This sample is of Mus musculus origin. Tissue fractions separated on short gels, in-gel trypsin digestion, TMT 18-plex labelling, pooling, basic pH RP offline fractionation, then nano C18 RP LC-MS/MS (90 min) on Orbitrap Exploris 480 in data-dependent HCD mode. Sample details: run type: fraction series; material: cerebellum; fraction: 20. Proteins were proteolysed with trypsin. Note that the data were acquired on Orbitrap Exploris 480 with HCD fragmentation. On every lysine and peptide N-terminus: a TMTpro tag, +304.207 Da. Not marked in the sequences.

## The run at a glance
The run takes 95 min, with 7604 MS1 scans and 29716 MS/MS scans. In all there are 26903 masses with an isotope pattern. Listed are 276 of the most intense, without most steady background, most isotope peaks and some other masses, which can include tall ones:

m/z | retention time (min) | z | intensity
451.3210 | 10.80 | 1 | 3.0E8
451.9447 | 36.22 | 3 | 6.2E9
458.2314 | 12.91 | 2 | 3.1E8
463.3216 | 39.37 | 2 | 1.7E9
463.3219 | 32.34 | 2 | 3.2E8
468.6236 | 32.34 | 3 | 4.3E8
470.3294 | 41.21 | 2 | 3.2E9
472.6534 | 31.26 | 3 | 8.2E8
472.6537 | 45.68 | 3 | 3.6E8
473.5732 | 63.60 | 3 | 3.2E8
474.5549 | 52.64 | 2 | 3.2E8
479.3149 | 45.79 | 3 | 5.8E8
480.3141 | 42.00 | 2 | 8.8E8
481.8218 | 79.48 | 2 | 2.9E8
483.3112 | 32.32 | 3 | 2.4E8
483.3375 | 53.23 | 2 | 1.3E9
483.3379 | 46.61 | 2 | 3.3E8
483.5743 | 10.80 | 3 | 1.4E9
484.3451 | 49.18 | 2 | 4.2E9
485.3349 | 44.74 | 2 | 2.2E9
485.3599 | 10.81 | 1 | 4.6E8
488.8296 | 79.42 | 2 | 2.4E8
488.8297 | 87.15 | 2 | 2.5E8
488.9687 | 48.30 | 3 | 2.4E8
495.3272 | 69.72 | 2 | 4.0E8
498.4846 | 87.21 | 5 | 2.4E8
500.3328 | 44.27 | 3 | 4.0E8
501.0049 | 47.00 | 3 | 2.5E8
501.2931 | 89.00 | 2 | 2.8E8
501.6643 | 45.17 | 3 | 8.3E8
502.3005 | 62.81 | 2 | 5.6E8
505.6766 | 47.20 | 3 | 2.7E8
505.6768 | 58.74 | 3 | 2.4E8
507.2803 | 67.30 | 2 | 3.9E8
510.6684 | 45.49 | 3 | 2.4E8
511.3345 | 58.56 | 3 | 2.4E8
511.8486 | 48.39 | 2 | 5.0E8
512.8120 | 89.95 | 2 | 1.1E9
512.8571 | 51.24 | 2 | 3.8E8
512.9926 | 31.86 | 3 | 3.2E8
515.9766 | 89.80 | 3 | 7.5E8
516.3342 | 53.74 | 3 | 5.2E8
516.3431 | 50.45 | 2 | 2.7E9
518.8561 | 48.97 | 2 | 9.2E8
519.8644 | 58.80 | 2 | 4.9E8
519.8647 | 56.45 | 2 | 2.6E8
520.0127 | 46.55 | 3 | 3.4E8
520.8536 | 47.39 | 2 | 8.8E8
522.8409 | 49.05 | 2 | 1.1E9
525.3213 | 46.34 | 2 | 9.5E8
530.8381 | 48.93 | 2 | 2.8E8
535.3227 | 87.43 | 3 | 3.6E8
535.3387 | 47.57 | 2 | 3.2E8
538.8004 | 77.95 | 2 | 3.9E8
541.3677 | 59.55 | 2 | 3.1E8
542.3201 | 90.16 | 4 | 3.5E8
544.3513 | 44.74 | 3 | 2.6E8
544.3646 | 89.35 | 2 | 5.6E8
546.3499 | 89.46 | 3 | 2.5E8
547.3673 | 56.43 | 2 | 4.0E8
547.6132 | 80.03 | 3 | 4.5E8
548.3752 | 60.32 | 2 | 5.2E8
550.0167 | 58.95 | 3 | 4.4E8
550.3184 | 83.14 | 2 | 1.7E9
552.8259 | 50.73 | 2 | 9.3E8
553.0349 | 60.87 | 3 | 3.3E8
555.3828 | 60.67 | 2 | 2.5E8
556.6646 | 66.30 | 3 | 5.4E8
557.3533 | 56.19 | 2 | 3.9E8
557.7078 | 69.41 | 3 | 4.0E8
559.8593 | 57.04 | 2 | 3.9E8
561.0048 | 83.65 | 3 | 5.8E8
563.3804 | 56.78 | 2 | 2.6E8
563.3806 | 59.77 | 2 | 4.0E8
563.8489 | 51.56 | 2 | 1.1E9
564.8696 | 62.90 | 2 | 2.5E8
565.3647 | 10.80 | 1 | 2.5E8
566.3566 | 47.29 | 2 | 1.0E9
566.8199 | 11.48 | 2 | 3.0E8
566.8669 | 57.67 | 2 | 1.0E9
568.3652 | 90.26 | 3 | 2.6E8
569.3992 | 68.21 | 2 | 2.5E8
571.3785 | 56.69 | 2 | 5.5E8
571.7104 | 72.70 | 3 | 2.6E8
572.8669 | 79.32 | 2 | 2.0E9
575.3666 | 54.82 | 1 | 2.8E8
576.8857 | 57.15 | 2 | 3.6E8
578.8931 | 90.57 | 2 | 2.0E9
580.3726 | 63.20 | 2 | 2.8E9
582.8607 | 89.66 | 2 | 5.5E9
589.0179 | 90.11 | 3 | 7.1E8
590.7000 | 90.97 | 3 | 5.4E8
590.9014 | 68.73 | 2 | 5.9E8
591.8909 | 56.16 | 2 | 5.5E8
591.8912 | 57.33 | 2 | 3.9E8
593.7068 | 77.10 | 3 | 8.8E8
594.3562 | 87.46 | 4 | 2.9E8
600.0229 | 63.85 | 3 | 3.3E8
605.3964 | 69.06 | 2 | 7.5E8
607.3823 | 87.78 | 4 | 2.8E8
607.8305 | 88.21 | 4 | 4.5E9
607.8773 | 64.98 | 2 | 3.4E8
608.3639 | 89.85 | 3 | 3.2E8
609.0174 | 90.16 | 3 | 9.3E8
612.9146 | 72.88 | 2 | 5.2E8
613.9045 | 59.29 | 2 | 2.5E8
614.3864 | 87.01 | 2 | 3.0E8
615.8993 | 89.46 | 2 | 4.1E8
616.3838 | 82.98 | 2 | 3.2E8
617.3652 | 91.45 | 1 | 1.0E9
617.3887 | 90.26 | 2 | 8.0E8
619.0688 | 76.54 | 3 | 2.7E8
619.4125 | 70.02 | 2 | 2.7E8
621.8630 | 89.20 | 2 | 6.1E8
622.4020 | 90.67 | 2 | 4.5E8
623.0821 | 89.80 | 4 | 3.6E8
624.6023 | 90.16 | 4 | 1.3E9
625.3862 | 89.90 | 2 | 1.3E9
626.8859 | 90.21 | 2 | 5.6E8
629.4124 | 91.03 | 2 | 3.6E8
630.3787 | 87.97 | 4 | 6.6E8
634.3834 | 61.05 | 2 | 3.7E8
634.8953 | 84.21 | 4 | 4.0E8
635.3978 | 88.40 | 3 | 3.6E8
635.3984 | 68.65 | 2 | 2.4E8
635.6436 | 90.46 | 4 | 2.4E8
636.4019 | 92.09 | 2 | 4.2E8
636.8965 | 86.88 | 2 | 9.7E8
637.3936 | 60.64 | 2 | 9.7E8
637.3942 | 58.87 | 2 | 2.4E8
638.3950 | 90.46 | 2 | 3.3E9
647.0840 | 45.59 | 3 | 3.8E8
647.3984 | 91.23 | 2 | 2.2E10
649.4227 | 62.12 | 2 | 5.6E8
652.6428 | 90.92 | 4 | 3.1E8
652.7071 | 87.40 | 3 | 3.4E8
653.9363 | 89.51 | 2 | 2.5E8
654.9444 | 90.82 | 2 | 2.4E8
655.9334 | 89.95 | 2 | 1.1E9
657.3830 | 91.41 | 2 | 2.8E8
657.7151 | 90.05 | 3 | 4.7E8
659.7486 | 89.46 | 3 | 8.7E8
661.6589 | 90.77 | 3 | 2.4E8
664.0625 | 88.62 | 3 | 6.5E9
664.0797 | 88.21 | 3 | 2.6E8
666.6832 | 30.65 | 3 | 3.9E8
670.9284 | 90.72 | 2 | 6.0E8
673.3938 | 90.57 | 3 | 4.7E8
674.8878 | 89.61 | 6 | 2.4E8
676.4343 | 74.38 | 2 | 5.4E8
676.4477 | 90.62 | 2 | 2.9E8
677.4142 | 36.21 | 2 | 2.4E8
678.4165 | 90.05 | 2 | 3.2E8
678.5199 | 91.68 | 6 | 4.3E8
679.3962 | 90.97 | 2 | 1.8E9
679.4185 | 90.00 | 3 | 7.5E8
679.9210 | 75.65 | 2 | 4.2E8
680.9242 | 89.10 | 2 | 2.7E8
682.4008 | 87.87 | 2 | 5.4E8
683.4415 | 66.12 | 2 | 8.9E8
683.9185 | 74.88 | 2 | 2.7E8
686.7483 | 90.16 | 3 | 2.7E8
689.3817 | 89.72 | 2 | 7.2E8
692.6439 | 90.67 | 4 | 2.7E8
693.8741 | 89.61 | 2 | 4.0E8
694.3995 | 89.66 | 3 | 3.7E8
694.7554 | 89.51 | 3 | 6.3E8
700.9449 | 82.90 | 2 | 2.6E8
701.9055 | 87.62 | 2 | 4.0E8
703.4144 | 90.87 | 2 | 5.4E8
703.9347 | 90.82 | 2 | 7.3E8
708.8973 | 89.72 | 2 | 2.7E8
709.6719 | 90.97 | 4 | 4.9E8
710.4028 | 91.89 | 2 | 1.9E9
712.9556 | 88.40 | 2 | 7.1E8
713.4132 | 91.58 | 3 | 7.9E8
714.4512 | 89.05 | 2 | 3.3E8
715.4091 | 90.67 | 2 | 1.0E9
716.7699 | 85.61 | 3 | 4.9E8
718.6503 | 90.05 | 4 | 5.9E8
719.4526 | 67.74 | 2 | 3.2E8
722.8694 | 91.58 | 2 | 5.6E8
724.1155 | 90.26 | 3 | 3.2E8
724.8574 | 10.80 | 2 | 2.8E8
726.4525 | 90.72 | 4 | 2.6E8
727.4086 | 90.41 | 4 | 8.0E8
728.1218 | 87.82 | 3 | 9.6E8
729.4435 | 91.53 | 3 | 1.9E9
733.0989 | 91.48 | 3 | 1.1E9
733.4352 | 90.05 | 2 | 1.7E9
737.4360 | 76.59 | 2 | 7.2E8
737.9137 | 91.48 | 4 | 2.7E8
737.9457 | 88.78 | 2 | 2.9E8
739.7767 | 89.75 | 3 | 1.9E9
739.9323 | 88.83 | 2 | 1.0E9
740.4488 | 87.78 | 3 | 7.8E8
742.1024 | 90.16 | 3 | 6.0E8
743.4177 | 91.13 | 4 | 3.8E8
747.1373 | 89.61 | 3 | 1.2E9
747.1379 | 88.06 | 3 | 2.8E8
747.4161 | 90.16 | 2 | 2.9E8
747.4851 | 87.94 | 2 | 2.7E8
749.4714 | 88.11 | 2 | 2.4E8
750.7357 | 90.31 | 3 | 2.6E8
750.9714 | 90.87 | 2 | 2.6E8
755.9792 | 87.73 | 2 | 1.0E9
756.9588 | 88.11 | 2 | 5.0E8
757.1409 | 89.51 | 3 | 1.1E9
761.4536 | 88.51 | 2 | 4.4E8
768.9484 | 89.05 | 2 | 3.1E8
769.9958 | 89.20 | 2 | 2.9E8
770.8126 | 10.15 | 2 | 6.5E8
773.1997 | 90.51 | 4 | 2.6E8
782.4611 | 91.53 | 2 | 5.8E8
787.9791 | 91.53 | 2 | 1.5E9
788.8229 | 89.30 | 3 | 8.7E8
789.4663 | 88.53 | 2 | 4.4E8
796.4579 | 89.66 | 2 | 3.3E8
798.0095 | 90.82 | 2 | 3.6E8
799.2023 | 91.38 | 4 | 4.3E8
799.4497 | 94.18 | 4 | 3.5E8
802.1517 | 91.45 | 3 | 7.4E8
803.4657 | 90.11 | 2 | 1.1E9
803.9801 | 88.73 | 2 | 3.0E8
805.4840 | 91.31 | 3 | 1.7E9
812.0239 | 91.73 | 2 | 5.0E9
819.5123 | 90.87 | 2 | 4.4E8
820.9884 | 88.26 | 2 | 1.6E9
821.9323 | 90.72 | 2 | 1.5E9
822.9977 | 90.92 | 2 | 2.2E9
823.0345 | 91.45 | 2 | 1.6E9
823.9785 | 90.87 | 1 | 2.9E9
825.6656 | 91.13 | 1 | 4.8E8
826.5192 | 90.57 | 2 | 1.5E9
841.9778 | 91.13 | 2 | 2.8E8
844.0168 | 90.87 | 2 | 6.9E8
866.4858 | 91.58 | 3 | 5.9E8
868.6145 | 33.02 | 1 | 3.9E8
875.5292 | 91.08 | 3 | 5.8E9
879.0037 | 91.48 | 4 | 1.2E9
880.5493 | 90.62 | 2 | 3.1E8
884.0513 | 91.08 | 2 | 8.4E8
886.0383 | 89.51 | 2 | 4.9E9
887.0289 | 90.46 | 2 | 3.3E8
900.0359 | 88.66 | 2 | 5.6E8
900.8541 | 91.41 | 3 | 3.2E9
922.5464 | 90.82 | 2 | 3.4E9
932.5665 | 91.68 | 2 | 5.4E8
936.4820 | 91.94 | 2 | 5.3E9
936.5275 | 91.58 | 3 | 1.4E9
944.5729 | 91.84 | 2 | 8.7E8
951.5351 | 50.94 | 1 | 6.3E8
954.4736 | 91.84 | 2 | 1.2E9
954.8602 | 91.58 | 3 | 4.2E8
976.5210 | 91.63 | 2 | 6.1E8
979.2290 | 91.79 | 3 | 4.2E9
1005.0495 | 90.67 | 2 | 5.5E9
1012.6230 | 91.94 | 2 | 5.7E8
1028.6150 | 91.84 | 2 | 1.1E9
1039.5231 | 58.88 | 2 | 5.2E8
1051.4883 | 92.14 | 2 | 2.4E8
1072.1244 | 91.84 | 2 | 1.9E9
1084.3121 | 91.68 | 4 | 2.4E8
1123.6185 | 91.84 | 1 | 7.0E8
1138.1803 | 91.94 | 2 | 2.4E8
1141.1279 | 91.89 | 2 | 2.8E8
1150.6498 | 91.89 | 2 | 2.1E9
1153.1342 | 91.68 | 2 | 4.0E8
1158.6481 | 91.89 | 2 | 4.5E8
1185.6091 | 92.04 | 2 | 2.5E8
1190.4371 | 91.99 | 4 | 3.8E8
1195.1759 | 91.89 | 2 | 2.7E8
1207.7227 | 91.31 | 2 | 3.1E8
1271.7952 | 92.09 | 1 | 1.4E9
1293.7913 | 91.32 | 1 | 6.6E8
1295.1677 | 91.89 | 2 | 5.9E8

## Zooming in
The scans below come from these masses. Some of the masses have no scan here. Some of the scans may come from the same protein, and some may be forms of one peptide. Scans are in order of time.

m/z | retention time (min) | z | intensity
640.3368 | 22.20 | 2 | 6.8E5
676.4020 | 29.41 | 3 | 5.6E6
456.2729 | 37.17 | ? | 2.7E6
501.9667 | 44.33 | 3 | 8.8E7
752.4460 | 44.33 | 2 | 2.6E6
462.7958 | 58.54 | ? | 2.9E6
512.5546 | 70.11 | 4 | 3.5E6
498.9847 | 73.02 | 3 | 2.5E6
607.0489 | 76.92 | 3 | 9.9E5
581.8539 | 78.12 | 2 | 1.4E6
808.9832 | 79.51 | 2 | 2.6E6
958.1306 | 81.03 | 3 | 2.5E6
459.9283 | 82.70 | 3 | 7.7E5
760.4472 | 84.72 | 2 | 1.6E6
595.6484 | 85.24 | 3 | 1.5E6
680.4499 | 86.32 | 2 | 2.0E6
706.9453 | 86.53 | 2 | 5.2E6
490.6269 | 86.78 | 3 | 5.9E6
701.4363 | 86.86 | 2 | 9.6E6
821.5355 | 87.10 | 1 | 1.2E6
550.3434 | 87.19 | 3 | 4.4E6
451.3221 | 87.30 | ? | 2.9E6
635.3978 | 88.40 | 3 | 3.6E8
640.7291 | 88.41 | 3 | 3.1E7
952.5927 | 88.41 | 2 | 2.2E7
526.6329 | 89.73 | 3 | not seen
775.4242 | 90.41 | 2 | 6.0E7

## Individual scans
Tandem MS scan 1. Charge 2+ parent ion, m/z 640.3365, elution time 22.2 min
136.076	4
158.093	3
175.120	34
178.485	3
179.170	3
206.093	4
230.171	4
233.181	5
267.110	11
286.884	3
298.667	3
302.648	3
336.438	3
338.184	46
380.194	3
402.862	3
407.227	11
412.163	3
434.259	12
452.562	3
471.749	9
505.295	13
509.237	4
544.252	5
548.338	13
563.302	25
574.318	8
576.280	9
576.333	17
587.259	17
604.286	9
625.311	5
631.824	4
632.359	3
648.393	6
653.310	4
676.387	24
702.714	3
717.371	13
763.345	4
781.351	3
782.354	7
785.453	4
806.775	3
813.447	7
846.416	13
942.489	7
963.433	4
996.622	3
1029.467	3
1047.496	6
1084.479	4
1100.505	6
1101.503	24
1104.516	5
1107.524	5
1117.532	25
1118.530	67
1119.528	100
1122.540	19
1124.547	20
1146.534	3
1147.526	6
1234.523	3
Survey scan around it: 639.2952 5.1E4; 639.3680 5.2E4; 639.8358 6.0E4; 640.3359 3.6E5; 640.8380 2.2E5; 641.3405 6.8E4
Ranked matches:
* EEIHEYR 99%
What each peak is:
175.120 y1
338.184 y2
604.286 y4
302.648 y4^2+
717.371 y5
846.416 y6
434.259 b1
563.302 b2
676.387 b3
813.447 b4
407.227 b4^2+
942.489 b5
471.749 b5^2+
158.093 y1-NH3
587.259 y4-NH3
648.393 a3
785.453 a4
631.824 parent-NH3^2+
380.194 internal-EIH
509.237 internal-EIHE
136.076 immonium Y

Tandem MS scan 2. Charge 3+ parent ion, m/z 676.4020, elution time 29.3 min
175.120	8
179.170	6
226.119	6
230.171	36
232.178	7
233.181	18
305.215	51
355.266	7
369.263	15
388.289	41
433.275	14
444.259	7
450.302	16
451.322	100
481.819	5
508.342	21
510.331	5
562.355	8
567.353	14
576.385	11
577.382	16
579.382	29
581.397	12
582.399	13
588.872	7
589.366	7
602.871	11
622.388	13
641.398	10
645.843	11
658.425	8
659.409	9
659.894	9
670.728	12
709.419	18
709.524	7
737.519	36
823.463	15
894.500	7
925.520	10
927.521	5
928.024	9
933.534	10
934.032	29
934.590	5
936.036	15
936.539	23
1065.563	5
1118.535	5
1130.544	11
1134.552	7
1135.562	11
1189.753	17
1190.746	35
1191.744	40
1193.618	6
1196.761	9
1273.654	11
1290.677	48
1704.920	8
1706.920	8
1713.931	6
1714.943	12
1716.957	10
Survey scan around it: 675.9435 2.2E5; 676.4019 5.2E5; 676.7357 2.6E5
Ranked matches:
* KPGAGNANSNGK 99%
What each peak is:
451.322 y1
508.342 y2
622.388 y3
709.419 y4
823.463 y5
894.500 y6
1065.563 y8
1193.618 y10
1290.677 y11
645.843 y11^2+
737.519 b1
369.263 b1^2+
481.819 b4^2+
510.331 b5^2+
567.353 b6^2+
602.871 b7^2+
659.894 b8^2+
1273.654 y11-NH3
709.524 a1
670.728 parent-NH3^3+
226.119 internal-PGA
305.215 tag ion

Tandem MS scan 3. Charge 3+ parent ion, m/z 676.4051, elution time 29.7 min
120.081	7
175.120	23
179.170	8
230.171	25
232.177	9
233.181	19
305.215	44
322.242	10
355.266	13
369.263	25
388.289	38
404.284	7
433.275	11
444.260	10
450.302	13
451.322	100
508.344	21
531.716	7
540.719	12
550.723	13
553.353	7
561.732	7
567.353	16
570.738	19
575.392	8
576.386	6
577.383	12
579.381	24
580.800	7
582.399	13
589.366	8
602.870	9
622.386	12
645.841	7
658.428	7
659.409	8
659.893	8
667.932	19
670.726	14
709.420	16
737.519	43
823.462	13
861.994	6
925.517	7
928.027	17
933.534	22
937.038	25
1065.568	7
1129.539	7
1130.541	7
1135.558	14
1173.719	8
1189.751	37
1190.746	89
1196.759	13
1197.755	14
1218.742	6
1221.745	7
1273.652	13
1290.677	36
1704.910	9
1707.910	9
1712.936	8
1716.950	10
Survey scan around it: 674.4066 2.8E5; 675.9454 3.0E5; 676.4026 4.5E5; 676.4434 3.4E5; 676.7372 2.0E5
The same precursor as scan 2 and at about the same time. The peaks in common include that scan's y1, y2, y3, y4, y5, y8, y11 and y11^2+.
Ranked matches:
* KPGAGNANSNGK 99%
What each peak is:
451.322 y1
508.344 y2
622.386 y3
709.420 y4
823.462 y5
1065.568 y8
1290.677 y11
645.841 y11^2+
737.519 b1
369.263 b1^2+
567.353 b6^2+
602.870 b7^2+
659.893 b8^2+
1273.652 y11-NH3
670.726 parent-NH3^3+
305.215 tag ion

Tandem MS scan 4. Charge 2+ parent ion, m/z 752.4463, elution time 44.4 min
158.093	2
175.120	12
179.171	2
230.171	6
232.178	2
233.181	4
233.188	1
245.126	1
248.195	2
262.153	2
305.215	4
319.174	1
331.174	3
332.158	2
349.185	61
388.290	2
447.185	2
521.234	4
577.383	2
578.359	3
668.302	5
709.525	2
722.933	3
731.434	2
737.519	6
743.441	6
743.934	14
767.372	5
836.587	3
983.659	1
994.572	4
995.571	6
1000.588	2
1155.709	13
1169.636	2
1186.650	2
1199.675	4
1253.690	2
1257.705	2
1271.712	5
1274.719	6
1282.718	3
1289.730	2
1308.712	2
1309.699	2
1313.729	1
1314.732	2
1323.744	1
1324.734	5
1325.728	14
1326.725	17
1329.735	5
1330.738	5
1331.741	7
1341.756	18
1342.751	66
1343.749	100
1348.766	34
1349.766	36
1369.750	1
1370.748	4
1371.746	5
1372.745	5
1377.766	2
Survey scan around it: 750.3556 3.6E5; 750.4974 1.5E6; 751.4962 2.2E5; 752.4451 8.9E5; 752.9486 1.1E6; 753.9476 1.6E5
Ranked matches:
* KVFGDSSR 99%
What each peak is:
175.120 y1
262.153 y2
349.185 y3
521.234 y5
668.302 y6
767.372 y7
737.519 b1
836.587 b2
983.659 b3
1155.709 b5
578.359 b5^2+
158.093 y1-NH3
245.126 y2-NH3
331.174 y3-H2O
332.158 y3-NH3
447.185 y4-NH3
709.525 a1
743.441 parent-H2O^2+
743.934 parent-NH3^2+
305.215 tag ion

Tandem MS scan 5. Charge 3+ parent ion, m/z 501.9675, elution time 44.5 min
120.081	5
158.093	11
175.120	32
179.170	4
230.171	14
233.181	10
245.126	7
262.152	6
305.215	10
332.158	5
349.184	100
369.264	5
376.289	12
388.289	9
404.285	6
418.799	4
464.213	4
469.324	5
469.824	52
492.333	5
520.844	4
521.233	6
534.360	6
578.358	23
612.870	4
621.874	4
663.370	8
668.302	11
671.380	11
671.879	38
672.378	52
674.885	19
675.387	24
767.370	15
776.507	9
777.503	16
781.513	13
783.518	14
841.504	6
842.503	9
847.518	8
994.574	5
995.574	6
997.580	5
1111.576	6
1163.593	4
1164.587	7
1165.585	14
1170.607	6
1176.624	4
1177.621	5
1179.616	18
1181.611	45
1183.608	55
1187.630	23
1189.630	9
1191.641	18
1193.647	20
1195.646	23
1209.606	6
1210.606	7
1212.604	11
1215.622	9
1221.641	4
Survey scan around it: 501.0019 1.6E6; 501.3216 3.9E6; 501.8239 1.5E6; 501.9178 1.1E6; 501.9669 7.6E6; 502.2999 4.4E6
Same neutral mass as scan 4, at another charge and at about the same time. Recurring here: scan 4's b5^2+, y1, y2, y3, y5, y6 and y7.
Ranked matches:
* KVFGDSSR 99%
What each peak is:
175.120 y1
262.152 y2
349.184 y3
464.213 y4
521.233 y5
668.302 y6
767.370 y7
369.264 b1^2+
418.799 b2^2+
492.333 b3^2+
520.844 b4^2+
578.358 b5^2+
621.874 b6^2+
158.093 y1-NH3
245.126 y2-NH3
332.158 y3-NH3
612.870 b6-H2O^2+
120.081 immonium F
305.215 tag ion

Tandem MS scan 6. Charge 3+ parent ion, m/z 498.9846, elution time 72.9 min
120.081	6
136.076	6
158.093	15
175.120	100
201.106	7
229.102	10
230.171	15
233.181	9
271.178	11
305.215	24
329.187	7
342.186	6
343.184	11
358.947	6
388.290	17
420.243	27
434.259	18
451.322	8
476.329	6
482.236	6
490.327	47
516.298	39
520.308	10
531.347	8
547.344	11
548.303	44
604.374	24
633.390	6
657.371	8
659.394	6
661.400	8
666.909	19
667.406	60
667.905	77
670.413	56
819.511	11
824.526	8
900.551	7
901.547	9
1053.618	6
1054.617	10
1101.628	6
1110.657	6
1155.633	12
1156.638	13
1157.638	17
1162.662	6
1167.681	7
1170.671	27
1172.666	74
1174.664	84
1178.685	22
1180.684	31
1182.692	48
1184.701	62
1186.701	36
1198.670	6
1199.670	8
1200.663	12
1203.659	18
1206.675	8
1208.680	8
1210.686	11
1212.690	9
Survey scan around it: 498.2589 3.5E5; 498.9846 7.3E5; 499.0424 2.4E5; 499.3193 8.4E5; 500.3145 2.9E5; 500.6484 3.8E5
Ranked matches:
* ELKPMLR 95%
What each peak is:
175.120 y1
516.298 y4
531.347 y6^2+
434.259 b1
547.344 b2
490.327 b3^2+
604.374 b5^2+
158.093 y1-NH3
271.178 y2-NH3
342.186 internal-PML
305.215 tag ion

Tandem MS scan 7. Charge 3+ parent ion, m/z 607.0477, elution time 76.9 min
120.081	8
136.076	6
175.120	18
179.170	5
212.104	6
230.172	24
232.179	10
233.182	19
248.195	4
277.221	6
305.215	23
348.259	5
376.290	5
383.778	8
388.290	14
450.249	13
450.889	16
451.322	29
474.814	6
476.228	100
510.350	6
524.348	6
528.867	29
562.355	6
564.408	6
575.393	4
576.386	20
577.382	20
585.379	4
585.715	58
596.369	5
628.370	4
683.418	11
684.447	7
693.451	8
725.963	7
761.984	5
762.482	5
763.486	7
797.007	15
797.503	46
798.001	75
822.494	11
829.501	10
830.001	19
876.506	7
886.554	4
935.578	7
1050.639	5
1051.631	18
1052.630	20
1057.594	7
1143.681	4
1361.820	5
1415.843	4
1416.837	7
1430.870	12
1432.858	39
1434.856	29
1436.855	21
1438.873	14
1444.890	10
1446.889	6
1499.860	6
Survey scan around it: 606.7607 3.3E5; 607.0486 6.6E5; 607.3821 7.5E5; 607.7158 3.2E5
Ranked matches:
* M[Oxidation]KLEELK 45%
* M[Oxidation]KLEEIK 45%
The I/L forms fit the peaks equally well.
What each peak is (first sequence):
451.322 y1
564.408 y2
693.451 y3
822.494 y4
935.578 y5
684.447 y6^2+
628.370 b5^2+
585.715 parent-CH4SO^3+
305.215 tag ion

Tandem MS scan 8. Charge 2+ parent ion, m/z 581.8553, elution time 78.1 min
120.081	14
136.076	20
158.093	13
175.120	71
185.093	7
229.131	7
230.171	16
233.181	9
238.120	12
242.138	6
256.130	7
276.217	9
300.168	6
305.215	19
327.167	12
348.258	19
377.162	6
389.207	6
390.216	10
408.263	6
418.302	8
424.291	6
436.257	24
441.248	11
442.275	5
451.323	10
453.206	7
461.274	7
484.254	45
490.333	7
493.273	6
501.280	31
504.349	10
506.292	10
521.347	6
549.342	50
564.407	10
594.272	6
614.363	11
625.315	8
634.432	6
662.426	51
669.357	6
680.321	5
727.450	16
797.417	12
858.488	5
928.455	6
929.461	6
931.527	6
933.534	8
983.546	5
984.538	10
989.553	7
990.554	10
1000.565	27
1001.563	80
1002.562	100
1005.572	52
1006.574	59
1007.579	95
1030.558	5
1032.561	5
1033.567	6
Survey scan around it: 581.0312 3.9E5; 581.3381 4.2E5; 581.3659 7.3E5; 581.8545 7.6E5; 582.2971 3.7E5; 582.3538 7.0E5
Ranked matches:
* MLIPSAAR 95%
What each peak is:
175.120 y1
501.280 y5
614.363 y6
727.450 y7
436.257 b1
549.342 b2
662.426 b3
158.093 y1-NH3
229.131 y2-NH3
300.168 y3-NH3
484.254 y5-NH3
242.138 y5-H2O^2+
408.263 a1
521.347 a2
634.432 a3
238.120 internal-PSA-H2O
256.130 internal-PSA
327.167 internal-PSAA
305.215 tag ion

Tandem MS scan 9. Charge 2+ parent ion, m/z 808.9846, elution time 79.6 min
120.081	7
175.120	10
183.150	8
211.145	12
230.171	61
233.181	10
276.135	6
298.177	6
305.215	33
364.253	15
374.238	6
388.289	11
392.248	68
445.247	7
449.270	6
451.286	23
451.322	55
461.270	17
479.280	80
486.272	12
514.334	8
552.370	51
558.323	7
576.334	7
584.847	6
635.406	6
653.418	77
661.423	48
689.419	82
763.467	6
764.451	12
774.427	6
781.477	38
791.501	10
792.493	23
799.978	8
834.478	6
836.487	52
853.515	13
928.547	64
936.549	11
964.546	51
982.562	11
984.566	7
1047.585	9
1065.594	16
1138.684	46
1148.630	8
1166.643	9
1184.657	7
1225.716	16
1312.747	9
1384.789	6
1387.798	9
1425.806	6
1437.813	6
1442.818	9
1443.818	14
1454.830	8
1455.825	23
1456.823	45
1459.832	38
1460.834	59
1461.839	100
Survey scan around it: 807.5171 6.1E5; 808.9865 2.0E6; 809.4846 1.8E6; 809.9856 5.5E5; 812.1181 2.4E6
Ranked matches:
* SSPIFQTTK 99%
What each peak is:
451.322 y1
552.370 y2
653.418 y3
781.477 y4
928.547 y5
1138.684 y7
1225.716 y8
392.248 b1
479.280 b2
576.334 b3
689.419 b4
836.487 b5
964.546 b6
1065.594 b7
1166.643 b8
635.406 y3-H2O
763.467 y4-H2O
764.451 y4-NH3
461.270 b2-H2O
558.323 b3-H2O
1047.585 b7-H2O
1148.630 b8-H2O
364.253 a1
451.286 a2
661.423 a4
936.549 a6
799.978 parent-H2O^2+
183.150 internal-PI-CO
211.145 internal-PI
276.135 internal-FQ
298.177 internal-SPI
445.247 internal-SPIF
486.272 internal-PIFQ
120.081 immonium F
305.215 tag ion

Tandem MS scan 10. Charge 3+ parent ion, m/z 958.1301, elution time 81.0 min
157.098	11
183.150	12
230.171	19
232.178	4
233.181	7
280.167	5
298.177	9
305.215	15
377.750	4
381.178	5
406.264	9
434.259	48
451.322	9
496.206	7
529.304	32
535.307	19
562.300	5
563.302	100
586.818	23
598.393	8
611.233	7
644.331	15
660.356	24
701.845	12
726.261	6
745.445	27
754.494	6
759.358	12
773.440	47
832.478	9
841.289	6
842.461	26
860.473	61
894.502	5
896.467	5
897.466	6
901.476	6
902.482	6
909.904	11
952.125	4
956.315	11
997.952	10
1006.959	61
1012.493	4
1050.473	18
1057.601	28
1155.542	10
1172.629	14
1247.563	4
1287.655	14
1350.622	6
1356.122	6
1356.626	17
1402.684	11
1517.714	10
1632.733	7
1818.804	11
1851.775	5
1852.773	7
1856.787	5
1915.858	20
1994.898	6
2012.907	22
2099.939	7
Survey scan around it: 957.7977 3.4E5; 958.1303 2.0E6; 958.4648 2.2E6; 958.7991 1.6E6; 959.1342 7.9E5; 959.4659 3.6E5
Ranked matches:
* EEPISPPGEDDDDDSSERFK 99%
What each peak is:
451.322 y1
598.393 y2
754.494 y3
377.750 y3^2+
1057.601 y6
529.304 y6^2+
1172.629 y7
586.818 y7^2+
1287.655 y8
644.331 y8^2+
1402.684 y9
701.845 y9^2+
1517.714 y10
759.358 y10^2+
1632.733 y11
1818.804 y13
909.904 y13^2+
1915.858 y14
2012.907 y15
1006.959 y15^2+
2099.939 y16
1050.473 y16^2+
1155.542 y18^2+
434.259 b1
563.302 b2
660.356 b3
773.440 b4
860.473 b5
1994.898 y15-H2O
997.952 y15-H2O^2+
842.461 b5-H2O
406.264 a1
535.307 a2
745.445 a4
832.478 a5
952.125 parent-H2O^3+
280.167 internal-PIS-H2O
298.177 internal-PIS
381.178 internal-PPGE
496.206 internal-PPGED
611.233 internal-PPGEDD
305.215 tag ion

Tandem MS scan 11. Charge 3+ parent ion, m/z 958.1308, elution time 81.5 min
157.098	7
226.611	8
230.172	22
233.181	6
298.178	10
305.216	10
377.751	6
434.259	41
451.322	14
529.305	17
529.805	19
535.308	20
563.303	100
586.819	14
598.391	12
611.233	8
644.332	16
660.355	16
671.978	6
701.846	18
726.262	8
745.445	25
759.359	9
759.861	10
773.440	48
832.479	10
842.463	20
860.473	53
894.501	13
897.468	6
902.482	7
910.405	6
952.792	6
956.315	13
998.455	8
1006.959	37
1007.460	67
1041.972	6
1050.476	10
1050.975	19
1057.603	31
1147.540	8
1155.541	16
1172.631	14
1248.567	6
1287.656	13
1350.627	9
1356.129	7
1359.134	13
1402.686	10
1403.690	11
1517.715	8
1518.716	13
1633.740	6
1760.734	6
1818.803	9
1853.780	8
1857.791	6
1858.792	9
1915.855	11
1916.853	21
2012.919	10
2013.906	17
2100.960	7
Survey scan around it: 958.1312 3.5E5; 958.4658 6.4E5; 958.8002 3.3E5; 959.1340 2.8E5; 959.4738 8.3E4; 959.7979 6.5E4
The same precursor as scan 10. Recurring here: scan 10's y10, y10^2+, y13, y14, y15, y15^2+, y16^2+ and y18^2+.
Ranked matches:
* EEPISPPGEDDDDDSSERFK 99%
What each peak is:
451.322 y1
598.391 y2
377.751 y3^2+
1057.603 y6
529.305 y6^2+
1172.631 y7
586.819 y7^2+
1287.656 y8
644.332 y8^2+
1402.686 y9
701.846 y9^2+
1517.715 y10
759.359 y10^2+
1818.803 y13
1915.855 y14
2012.919 y15
1006.959 y15^2+
1050.476 y16^2+
1155.541 y18^2+
434.259 b1
563.303 b2
660.355 b3
773.440 b4
860.473 b5
998.455 y15-NH3^2+
1041.972 y16-NH3^2+
842.463 b5-H2O
535.308 a2
745.445 a4
832.479 a5
298.178 internal-PIS
611.233 internal-PPGEDD
305.216 tag ion
529.805 y6^2+ isotope
759.861 y10^2+ isotope
1007.460 y15^2+ isotope
1050.975 y16^2+ isotope
1403.690 y9 isotope
1518.716 y10 isotope
1916.853 y14 isotope
2013.906 y15 isotope

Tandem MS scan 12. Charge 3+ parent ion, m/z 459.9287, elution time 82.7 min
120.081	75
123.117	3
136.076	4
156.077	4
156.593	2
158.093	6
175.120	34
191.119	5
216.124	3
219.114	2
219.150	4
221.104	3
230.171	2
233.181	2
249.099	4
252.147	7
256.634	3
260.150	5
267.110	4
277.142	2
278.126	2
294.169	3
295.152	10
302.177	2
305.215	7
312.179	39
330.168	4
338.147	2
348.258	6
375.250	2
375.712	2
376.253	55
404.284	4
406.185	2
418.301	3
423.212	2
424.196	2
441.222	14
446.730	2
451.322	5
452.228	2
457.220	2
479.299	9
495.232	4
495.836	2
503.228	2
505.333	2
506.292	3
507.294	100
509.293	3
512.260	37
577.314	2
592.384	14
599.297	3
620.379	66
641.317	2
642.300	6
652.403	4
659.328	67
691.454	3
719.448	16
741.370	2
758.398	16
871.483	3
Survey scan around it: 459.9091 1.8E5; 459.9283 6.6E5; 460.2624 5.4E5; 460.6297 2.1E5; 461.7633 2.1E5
Ranked matches:
* AMLVFAEHR 99%
What each peak is:
175.120 y1
312.179 y2
156.593 y2^2+
441.222 y3
512.260 y4
256.634 y4^2+
659.328 y5
330.168 y5^2+
758.398 y6
871.483 y7
376.253 b1
507.294 b2
620.379 b3
719.448 b4
158.093 y1-NH3
294.169 y2-H2O
295.152 y2-NH3
423.212 y3-H2O
424.196 y3-NH3
495.232 y4-NH3
641.317 y5-H2O
642.300 y5-NH3
741.370 y6-NH3
348.258 a1
479.299 a2
592.384 a3
691.454 a4
191.119 internal-FA-CO
219.114 internal-FA
249.099 internal-EH-H2O
267.110 internal-EH
338.147 internal-AEH
120.081 immonium F
305.215 tag ion

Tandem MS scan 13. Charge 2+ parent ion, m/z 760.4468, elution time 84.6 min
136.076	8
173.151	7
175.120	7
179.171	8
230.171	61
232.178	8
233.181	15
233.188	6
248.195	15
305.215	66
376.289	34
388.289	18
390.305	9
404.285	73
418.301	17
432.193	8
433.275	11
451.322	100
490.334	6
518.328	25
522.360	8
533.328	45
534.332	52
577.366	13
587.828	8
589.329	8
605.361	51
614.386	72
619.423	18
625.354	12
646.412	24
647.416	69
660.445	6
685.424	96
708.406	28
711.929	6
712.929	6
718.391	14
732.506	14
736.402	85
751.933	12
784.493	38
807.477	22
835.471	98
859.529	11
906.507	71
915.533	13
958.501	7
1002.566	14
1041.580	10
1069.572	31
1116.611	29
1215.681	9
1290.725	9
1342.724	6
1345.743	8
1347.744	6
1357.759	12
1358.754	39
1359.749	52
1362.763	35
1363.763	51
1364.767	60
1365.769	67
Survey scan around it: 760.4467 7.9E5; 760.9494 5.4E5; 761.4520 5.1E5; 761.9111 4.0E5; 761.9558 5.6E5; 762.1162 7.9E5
Ranked matches:
* VNSMVAYK 99%
What each peak is:
451.322 y1
614.386 y2
685.424 y3
784.493 y4
915.533 y5
1002.566 y6
1116.611 y7
404.285 b1
518.328 b2
605.361 b3
736.402 b4
835.471 b5
906.507 b6
1069.572 b7
718.391 b4-H2O
376.289 a1
490.334 a2
577.366 a3
708.406 a4
807.477 a5
1041.580 a7
751.933 parent-NH3^2+
432.193 internal-NSMV
136.076 immonium Y
305.215 tag ion

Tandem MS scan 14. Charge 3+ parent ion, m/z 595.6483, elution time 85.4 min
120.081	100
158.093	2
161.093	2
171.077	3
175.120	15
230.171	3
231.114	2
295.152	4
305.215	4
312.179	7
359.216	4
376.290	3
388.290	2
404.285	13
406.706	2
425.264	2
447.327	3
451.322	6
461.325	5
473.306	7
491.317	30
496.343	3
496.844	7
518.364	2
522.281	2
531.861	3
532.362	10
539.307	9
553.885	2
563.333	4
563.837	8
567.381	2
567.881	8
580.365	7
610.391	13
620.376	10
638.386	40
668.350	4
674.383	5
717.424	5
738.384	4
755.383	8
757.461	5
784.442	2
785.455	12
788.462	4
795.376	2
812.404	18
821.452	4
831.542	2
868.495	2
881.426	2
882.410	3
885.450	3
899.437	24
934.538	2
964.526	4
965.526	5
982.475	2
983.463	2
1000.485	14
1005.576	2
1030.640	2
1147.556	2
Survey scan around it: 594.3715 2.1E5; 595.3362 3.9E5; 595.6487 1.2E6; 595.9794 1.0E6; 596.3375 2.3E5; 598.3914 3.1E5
Ranked matches:
* VSFFTSGSENLHR 99%
What each peak is:
175.120 y1
312.179 y2
425.264 y3
539.307 y4
668.350 y5
755.383 y6
812.404 y7
406.706 y7^2+
899.437 y8
1000.485 y9
1147.556 y10
404.285 b1
491.317 b2
638.386 b3
785.455 b4
158.093 y1-NH3
295.152 y2-NH3
522.281 y4-NH3
795.376 y7-NH3
881.426 y8-H2O
882.410 y8-NH3
982.475 y9-H2O
983.463 y9-NH3
473.306 b2-H2O
620.376 b3-H2O
868.495 b5-H2O
376.290 a1
610.391 a3
757.461 a4
120.081 immonium F
305.215 tag ion

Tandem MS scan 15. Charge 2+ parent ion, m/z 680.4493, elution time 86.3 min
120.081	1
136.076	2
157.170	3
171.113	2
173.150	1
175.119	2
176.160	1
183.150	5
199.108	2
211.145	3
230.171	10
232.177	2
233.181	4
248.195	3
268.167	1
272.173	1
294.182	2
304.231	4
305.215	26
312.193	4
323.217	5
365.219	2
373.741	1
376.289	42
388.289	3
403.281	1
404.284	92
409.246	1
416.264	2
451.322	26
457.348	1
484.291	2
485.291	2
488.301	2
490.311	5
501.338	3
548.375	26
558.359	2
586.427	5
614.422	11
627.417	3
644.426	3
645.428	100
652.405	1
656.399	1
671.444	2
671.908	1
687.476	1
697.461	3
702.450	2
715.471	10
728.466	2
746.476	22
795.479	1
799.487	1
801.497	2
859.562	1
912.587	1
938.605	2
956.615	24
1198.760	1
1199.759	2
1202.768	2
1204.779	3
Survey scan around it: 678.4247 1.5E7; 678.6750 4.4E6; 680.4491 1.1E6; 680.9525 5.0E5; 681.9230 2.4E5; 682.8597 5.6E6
Ranked matches:
* VPITPPK 99%
What each peak is:
451.322 y1
548.375 y2
645.428 y3
746.476 y4
373.741 y4^2+
859.562 y5
956.615 y6
404.284 b1
501.338 b2
614.422 b3
715.471 b4
627.417 y3-H2O
728.466 y4-H2O
938.605 y6-H2O
697.461 b4-H2O
376.289 a1
586.427 a3
687.476 a4
671.444 parent-H2O^2+
171.113 internal-TP-CO
183.150 internal-PI-CO
199.108 internal-TP
211.145 internal-PI
294.182 internal-PIT-H2O
312.193 internal-PIT
409.246 internal-PITP
305.215 tag ion

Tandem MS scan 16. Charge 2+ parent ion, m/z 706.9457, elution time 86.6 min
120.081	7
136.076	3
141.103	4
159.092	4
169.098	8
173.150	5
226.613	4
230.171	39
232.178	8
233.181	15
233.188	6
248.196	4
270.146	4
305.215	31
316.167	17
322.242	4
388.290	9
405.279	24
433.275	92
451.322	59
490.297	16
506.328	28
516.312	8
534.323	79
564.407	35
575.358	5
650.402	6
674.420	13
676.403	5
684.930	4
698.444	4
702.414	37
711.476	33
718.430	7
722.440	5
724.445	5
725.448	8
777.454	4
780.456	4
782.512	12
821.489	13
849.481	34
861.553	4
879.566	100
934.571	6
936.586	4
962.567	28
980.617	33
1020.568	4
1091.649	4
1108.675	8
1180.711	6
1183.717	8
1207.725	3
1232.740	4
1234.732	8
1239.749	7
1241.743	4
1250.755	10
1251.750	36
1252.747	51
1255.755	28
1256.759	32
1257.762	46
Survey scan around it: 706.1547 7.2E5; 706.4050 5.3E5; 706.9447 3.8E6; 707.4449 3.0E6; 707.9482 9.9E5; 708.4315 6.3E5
Ranked matches:
* QTPAFLK 99%
What each peak is:
451.322 y1
564.407 y2
711.476 y3
782.512 y4
879.566 y5
980.617 y6
433.275 b1
534.323 b2
702.414 b4
849.481 b5
962.567 b6
516.312 b2-H2O
405.279 a1
506.328 a2
674.420 a4
821.489 a5
934.571 a6
141.103 internal-PA-CO
169.098 internal-PA
270.146 internal-TPA
316.167 internal-PAF
120.081 immonium F
305.215 tag ion

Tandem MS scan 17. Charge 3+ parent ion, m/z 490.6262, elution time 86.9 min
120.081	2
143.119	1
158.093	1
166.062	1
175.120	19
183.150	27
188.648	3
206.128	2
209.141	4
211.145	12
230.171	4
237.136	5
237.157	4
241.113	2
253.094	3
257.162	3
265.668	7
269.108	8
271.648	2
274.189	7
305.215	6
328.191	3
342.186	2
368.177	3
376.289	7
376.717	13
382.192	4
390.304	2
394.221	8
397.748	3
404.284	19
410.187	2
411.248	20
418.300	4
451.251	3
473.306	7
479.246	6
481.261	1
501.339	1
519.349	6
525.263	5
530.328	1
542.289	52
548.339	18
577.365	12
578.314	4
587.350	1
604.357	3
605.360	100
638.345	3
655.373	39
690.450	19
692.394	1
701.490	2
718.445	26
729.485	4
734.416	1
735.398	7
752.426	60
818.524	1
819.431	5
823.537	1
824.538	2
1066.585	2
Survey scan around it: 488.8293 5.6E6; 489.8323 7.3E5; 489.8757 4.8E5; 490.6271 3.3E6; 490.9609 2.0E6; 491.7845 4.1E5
Ranked matches:
* VSGGLPLMHVR 99%
What each peak is:
175.120 y1
274.189 y2
411.248 y3
206.128 y3^2+
542.289 y4
271.648 y4^2+
655.373 y5
328.191 y5^2+
752.426 y6
376.717 y6^2+
1066.585 y10
404.284 b1
548.339 b3
605.360 b4
718.445 b5
158.093 y1-NH3
257.162 y2-NH3
394.221 y3-NH3
525.263 y4-NH3
638.345 y5-NH3
735.398 y6-NH3
473.306 b2-H2O
530.328 b3-H2O
587.350 b4-H2O
376.289 a1
577.365 a4
690.450 a5
183.150 internal-LP-CO
209.141 internal-HV-CO
211.145 internal-LP
237.136 internal-HV
241.113 internal-MH-CO
269.108 internal-MH
342.186 internal-PLM
368.177 internal-MHV
382.192 internal-LMH
479.246 internal-PLMH
481.261 internal-LMHV
578.314 internal-PLMHV
305.215 tag ion

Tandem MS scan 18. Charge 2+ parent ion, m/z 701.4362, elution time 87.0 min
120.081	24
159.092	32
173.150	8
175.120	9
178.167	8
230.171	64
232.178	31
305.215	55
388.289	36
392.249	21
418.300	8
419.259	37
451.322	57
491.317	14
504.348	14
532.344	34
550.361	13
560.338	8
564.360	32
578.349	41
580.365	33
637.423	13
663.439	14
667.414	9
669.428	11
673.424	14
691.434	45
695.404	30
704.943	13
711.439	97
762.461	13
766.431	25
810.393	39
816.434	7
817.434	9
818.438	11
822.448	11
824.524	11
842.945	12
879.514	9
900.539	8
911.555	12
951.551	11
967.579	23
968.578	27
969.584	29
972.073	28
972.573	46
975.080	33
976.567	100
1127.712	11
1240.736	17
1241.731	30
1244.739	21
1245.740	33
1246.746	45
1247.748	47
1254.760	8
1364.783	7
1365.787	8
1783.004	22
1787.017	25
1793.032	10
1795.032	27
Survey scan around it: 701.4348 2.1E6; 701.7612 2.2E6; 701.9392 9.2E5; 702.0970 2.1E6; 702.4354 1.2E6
Ranked matches:
* SVSLPYK 98%
What each peak is:
451.322 y1
711.439 y3
824.524 y4
911.555 y5
392.249 b1
491.317 b2
578.349 b3
691.434 b4
951.551 b6
560.338 b3-H2O
673.424 b4-H2O
663.439 a4
305.215 tag ion

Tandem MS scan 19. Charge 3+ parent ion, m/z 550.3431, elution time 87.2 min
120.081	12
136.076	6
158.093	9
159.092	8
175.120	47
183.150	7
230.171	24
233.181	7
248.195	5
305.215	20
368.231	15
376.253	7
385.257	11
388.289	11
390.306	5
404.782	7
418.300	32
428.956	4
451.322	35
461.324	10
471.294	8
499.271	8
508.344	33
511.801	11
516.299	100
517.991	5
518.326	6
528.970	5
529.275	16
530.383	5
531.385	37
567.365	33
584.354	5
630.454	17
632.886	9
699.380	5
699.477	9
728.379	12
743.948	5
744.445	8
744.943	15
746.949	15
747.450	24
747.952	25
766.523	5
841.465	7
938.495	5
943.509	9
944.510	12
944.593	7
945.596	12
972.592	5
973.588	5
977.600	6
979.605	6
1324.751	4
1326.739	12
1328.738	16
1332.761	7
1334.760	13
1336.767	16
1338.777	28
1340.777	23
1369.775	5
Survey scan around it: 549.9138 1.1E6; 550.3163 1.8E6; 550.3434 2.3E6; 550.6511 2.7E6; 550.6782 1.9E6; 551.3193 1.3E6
Ranked matches:
* AKLPDMPLR 99%
What each peak is:
175.120 y1
385.257 y3
516.299 y4
728.379 y6
841.465 y7
376.253 b1
404.782 b2^2+
461.324 b3^2+
567.365 b5^2+
632.886 b6^2+
158.093 y1-NH3
368.231 y3-NH3
499.271 y4-NH3
305.215 tag ion

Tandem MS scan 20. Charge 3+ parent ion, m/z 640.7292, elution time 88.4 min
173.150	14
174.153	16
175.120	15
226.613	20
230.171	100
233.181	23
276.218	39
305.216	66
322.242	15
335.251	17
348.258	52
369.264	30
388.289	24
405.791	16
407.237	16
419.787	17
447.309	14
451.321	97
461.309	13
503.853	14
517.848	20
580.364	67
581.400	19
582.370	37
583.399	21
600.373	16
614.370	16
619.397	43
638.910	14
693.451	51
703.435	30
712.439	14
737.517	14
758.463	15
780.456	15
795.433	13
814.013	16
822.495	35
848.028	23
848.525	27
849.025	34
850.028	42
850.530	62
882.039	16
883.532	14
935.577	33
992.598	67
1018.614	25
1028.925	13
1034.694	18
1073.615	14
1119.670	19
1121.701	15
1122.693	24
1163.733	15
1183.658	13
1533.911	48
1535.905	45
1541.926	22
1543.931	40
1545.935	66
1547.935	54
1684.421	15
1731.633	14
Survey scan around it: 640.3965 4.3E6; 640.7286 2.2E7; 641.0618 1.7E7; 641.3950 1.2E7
Ranked matches:
* KTM[Oxidation]LELEK 99%
What each peak is:
451.321 y1
580.364 y2
693.451 y3
822.495 y4
935.577 y5
1183.658 y7
737.517 b1
369.264 b1^2+
419.787 b2^2+
614.370 b5^2+
1018.614 y6-CH4SO
1119.670 y7-CH4SO
1034.694 b4-CH4SO
1163.733 b5-CH4SO
619.397 parent-CH4SO^3+
305.216 tag ion

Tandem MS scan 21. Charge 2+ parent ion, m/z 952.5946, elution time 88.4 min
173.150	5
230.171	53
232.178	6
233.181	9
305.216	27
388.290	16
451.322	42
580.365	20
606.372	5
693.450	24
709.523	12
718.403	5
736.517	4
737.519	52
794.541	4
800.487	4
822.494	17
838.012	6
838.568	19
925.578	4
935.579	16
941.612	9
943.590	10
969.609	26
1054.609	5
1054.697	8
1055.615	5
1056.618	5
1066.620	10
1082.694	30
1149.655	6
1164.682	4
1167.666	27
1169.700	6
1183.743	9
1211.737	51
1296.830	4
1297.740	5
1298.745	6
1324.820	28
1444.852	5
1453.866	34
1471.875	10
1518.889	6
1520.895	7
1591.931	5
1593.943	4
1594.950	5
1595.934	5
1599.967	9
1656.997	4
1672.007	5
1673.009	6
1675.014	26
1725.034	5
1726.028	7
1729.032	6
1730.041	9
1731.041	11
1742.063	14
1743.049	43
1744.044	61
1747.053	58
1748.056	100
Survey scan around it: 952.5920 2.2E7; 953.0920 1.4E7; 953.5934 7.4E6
Against scan 20, this peptide measures about 15.99 Da lighter. Recurring here: that scan's b1, y1, y2, y3, y4 and y5. Shifted by that mass, divided by the ion's charge: that scan's b5^2+ to 606.372, y7 to 1167.666.
Ranked matches:
* KTMLELEK 99%
What each peak is:
451.322 y1
580.365 y2
693.450 y3
822.494 y4
935.579 y5
1066.620 y6
1167.666 y7
737.519 b1
838.568 b2
969.609 b3
1082.694 b4
1211.737 b5
606.372 b5^2+
1324.820 b6
1453.866 b7
1149.655 y7-H2O
709.523 a1
941.612 a3
1054.697 a4
1183.743 a5
1296.830 a6
943.590 parent-H2O^2+
305.216 tag ion

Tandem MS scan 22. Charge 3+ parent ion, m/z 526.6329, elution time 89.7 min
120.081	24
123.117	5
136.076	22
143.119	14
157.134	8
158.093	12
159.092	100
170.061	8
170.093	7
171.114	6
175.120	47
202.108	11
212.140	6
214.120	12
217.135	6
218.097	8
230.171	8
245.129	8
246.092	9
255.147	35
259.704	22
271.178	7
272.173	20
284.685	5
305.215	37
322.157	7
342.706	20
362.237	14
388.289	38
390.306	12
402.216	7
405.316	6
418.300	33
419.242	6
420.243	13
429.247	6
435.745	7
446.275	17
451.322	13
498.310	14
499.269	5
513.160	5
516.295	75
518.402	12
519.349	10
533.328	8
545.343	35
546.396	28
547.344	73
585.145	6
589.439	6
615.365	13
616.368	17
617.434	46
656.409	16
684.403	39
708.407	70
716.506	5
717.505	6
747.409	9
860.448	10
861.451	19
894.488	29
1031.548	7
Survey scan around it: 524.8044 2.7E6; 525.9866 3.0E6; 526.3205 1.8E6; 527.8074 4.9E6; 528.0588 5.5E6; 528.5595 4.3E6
Ranked matches:
* LEHWYVTGLR 99%
What each peak is:
175.120 y1
446.275 y4
545.343 y5
708.407 y6
894.488 y7
1031.548 y8
418.300 b1
547.344 b2
684.403 b3
342.706 b3^2+
435.745 b4^2+
158.093 y1-NH3
271.178 y2-NH3
429.247 y4-NH3
390.306 a1
519.349 a2
656.409 a3
143.119 internal-GL-CO
171.114 internal-GL
136.076 immonium Y
159.092 immonium W
305.215 tag ion

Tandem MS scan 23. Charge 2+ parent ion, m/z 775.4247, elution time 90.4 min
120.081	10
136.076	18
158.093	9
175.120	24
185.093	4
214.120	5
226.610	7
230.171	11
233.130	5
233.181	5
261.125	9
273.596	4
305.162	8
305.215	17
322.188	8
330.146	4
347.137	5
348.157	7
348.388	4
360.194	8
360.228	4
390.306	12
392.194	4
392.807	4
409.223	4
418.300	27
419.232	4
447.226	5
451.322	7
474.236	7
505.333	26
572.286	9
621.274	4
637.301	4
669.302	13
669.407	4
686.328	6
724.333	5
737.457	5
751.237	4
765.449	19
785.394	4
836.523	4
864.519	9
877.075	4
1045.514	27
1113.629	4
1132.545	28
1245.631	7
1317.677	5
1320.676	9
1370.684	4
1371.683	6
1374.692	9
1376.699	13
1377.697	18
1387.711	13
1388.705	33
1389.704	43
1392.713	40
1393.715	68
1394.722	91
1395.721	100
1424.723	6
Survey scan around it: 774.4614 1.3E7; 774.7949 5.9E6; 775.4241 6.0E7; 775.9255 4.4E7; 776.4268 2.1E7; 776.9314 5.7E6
Ranked matches:
* LSPYVNYSFR 99%
What each peak is:
175.120 y1
322.188 y2
409.223 y3
572.286 y4
686.328 y5
785.394 y6
1045.514 y8
1132.545 y9
418.300 b1
505.333 b2
765.449 b4
864.519 b5
158.093 y1-NH3
305.162 y2-NH3
392.194 y3-NH3
669.302 y5-NH3
390.306 a1
737.457 a4
836.523 a5
330.146 internal-SPY-H2O
348.157 internal-SPY
360.194 internal-PYV
447.226 internal-SPYV
474.236 internal-PYVN
637.301 internal-PYVNY
724.333 internal-PYVNYS
120.081 immonium F
136.076 immonium Y
305.215 tag ion

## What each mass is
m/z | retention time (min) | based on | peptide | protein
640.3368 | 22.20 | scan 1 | EEIHEYR | Ina
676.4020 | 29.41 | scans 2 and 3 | KPGAGNANSNGK | Grm1
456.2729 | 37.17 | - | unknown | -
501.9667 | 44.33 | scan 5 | KVFGDSSR | Ina
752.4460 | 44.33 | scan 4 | KVFGDSSR | Ina
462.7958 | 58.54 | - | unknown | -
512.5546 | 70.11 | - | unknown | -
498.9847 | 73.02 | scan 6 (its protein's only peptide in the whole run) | ELKPMLR | Slc44a1 (rests on one peptide)
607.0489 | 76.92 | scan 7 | M[Oxidation]KLEELK (I or L uncertain) | Vps13c (or a close relative)
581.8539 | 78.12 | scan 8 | MLIPSAAR | Slc17a7 (or a close relative)
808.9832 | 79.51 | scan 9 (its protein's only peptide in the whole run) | SSPIFQTTK | Nfat5 (rests on one peptide)
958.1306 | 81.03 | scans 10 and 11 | EEPISPPGEDDDDDSSERFK | Grm1
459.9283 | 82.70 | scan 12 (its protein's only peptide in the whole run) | AMLVFAEHR | Prcp (rests on one peptide)
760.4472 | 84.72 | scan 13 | VNSMVAYK | Mad2l1
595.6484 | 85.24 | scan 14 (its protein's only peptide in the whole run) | VSFFTSGSENLHR | Ogfod3 (rests on one peptide)
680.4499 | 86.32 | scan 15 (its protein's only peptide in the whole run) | VPITPPK | Bbs2 (rests on one peptide)
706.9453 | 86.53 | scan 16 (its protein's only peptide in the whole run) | QTPAFLK | Nwd2 (rests on one peptide)
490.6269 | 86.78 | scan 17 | VSGGLPLMHVR | Vps13c
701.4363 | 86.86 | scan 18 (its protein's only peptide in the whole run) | SVSLPYK | Cntnap4 (rests on one peptide)
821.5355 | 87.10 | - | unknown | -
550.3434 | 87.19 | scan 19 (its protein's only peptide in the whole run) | AKLPDMPLR | Mief1 (rests on one peptide)
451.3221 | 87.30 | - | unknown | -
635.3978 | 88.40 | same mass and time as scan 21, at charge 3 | KTMLELEK | Scrn1
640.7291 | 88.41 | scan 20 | KTM[Oxidation]LELEK | Scrn1
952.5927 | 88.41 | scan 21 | KTMLELEK | Scrn1
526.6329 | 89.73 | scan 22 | LEHWYVTGLR | Vps13c
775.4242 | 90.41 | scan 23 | LSPYVNYSFR | Nrcam

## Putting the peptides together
- Scans 1, 4 and 5: 2 peptides of Alpha-internexin (Ina, P46660). These scans cover residues 17-24 and 310-316 of its 501 residues.
- Scans 2, 3, 10 and 11: 2 peptides of Metabotropic glutamate receptor 1 (Grm1, P97772). These scans cover residues 880-891 and 1093-1112 of its 1199 residues.
- Scans 7, 17 and 22: 3 peptides of Intermembrane lipid transfer protein VPS13C (Vps13c, Q8BX70). These scans cover residues 578-587, 664-670 and 805-815 of its 3748 residues. 1 of the peptides could also come from a close relative.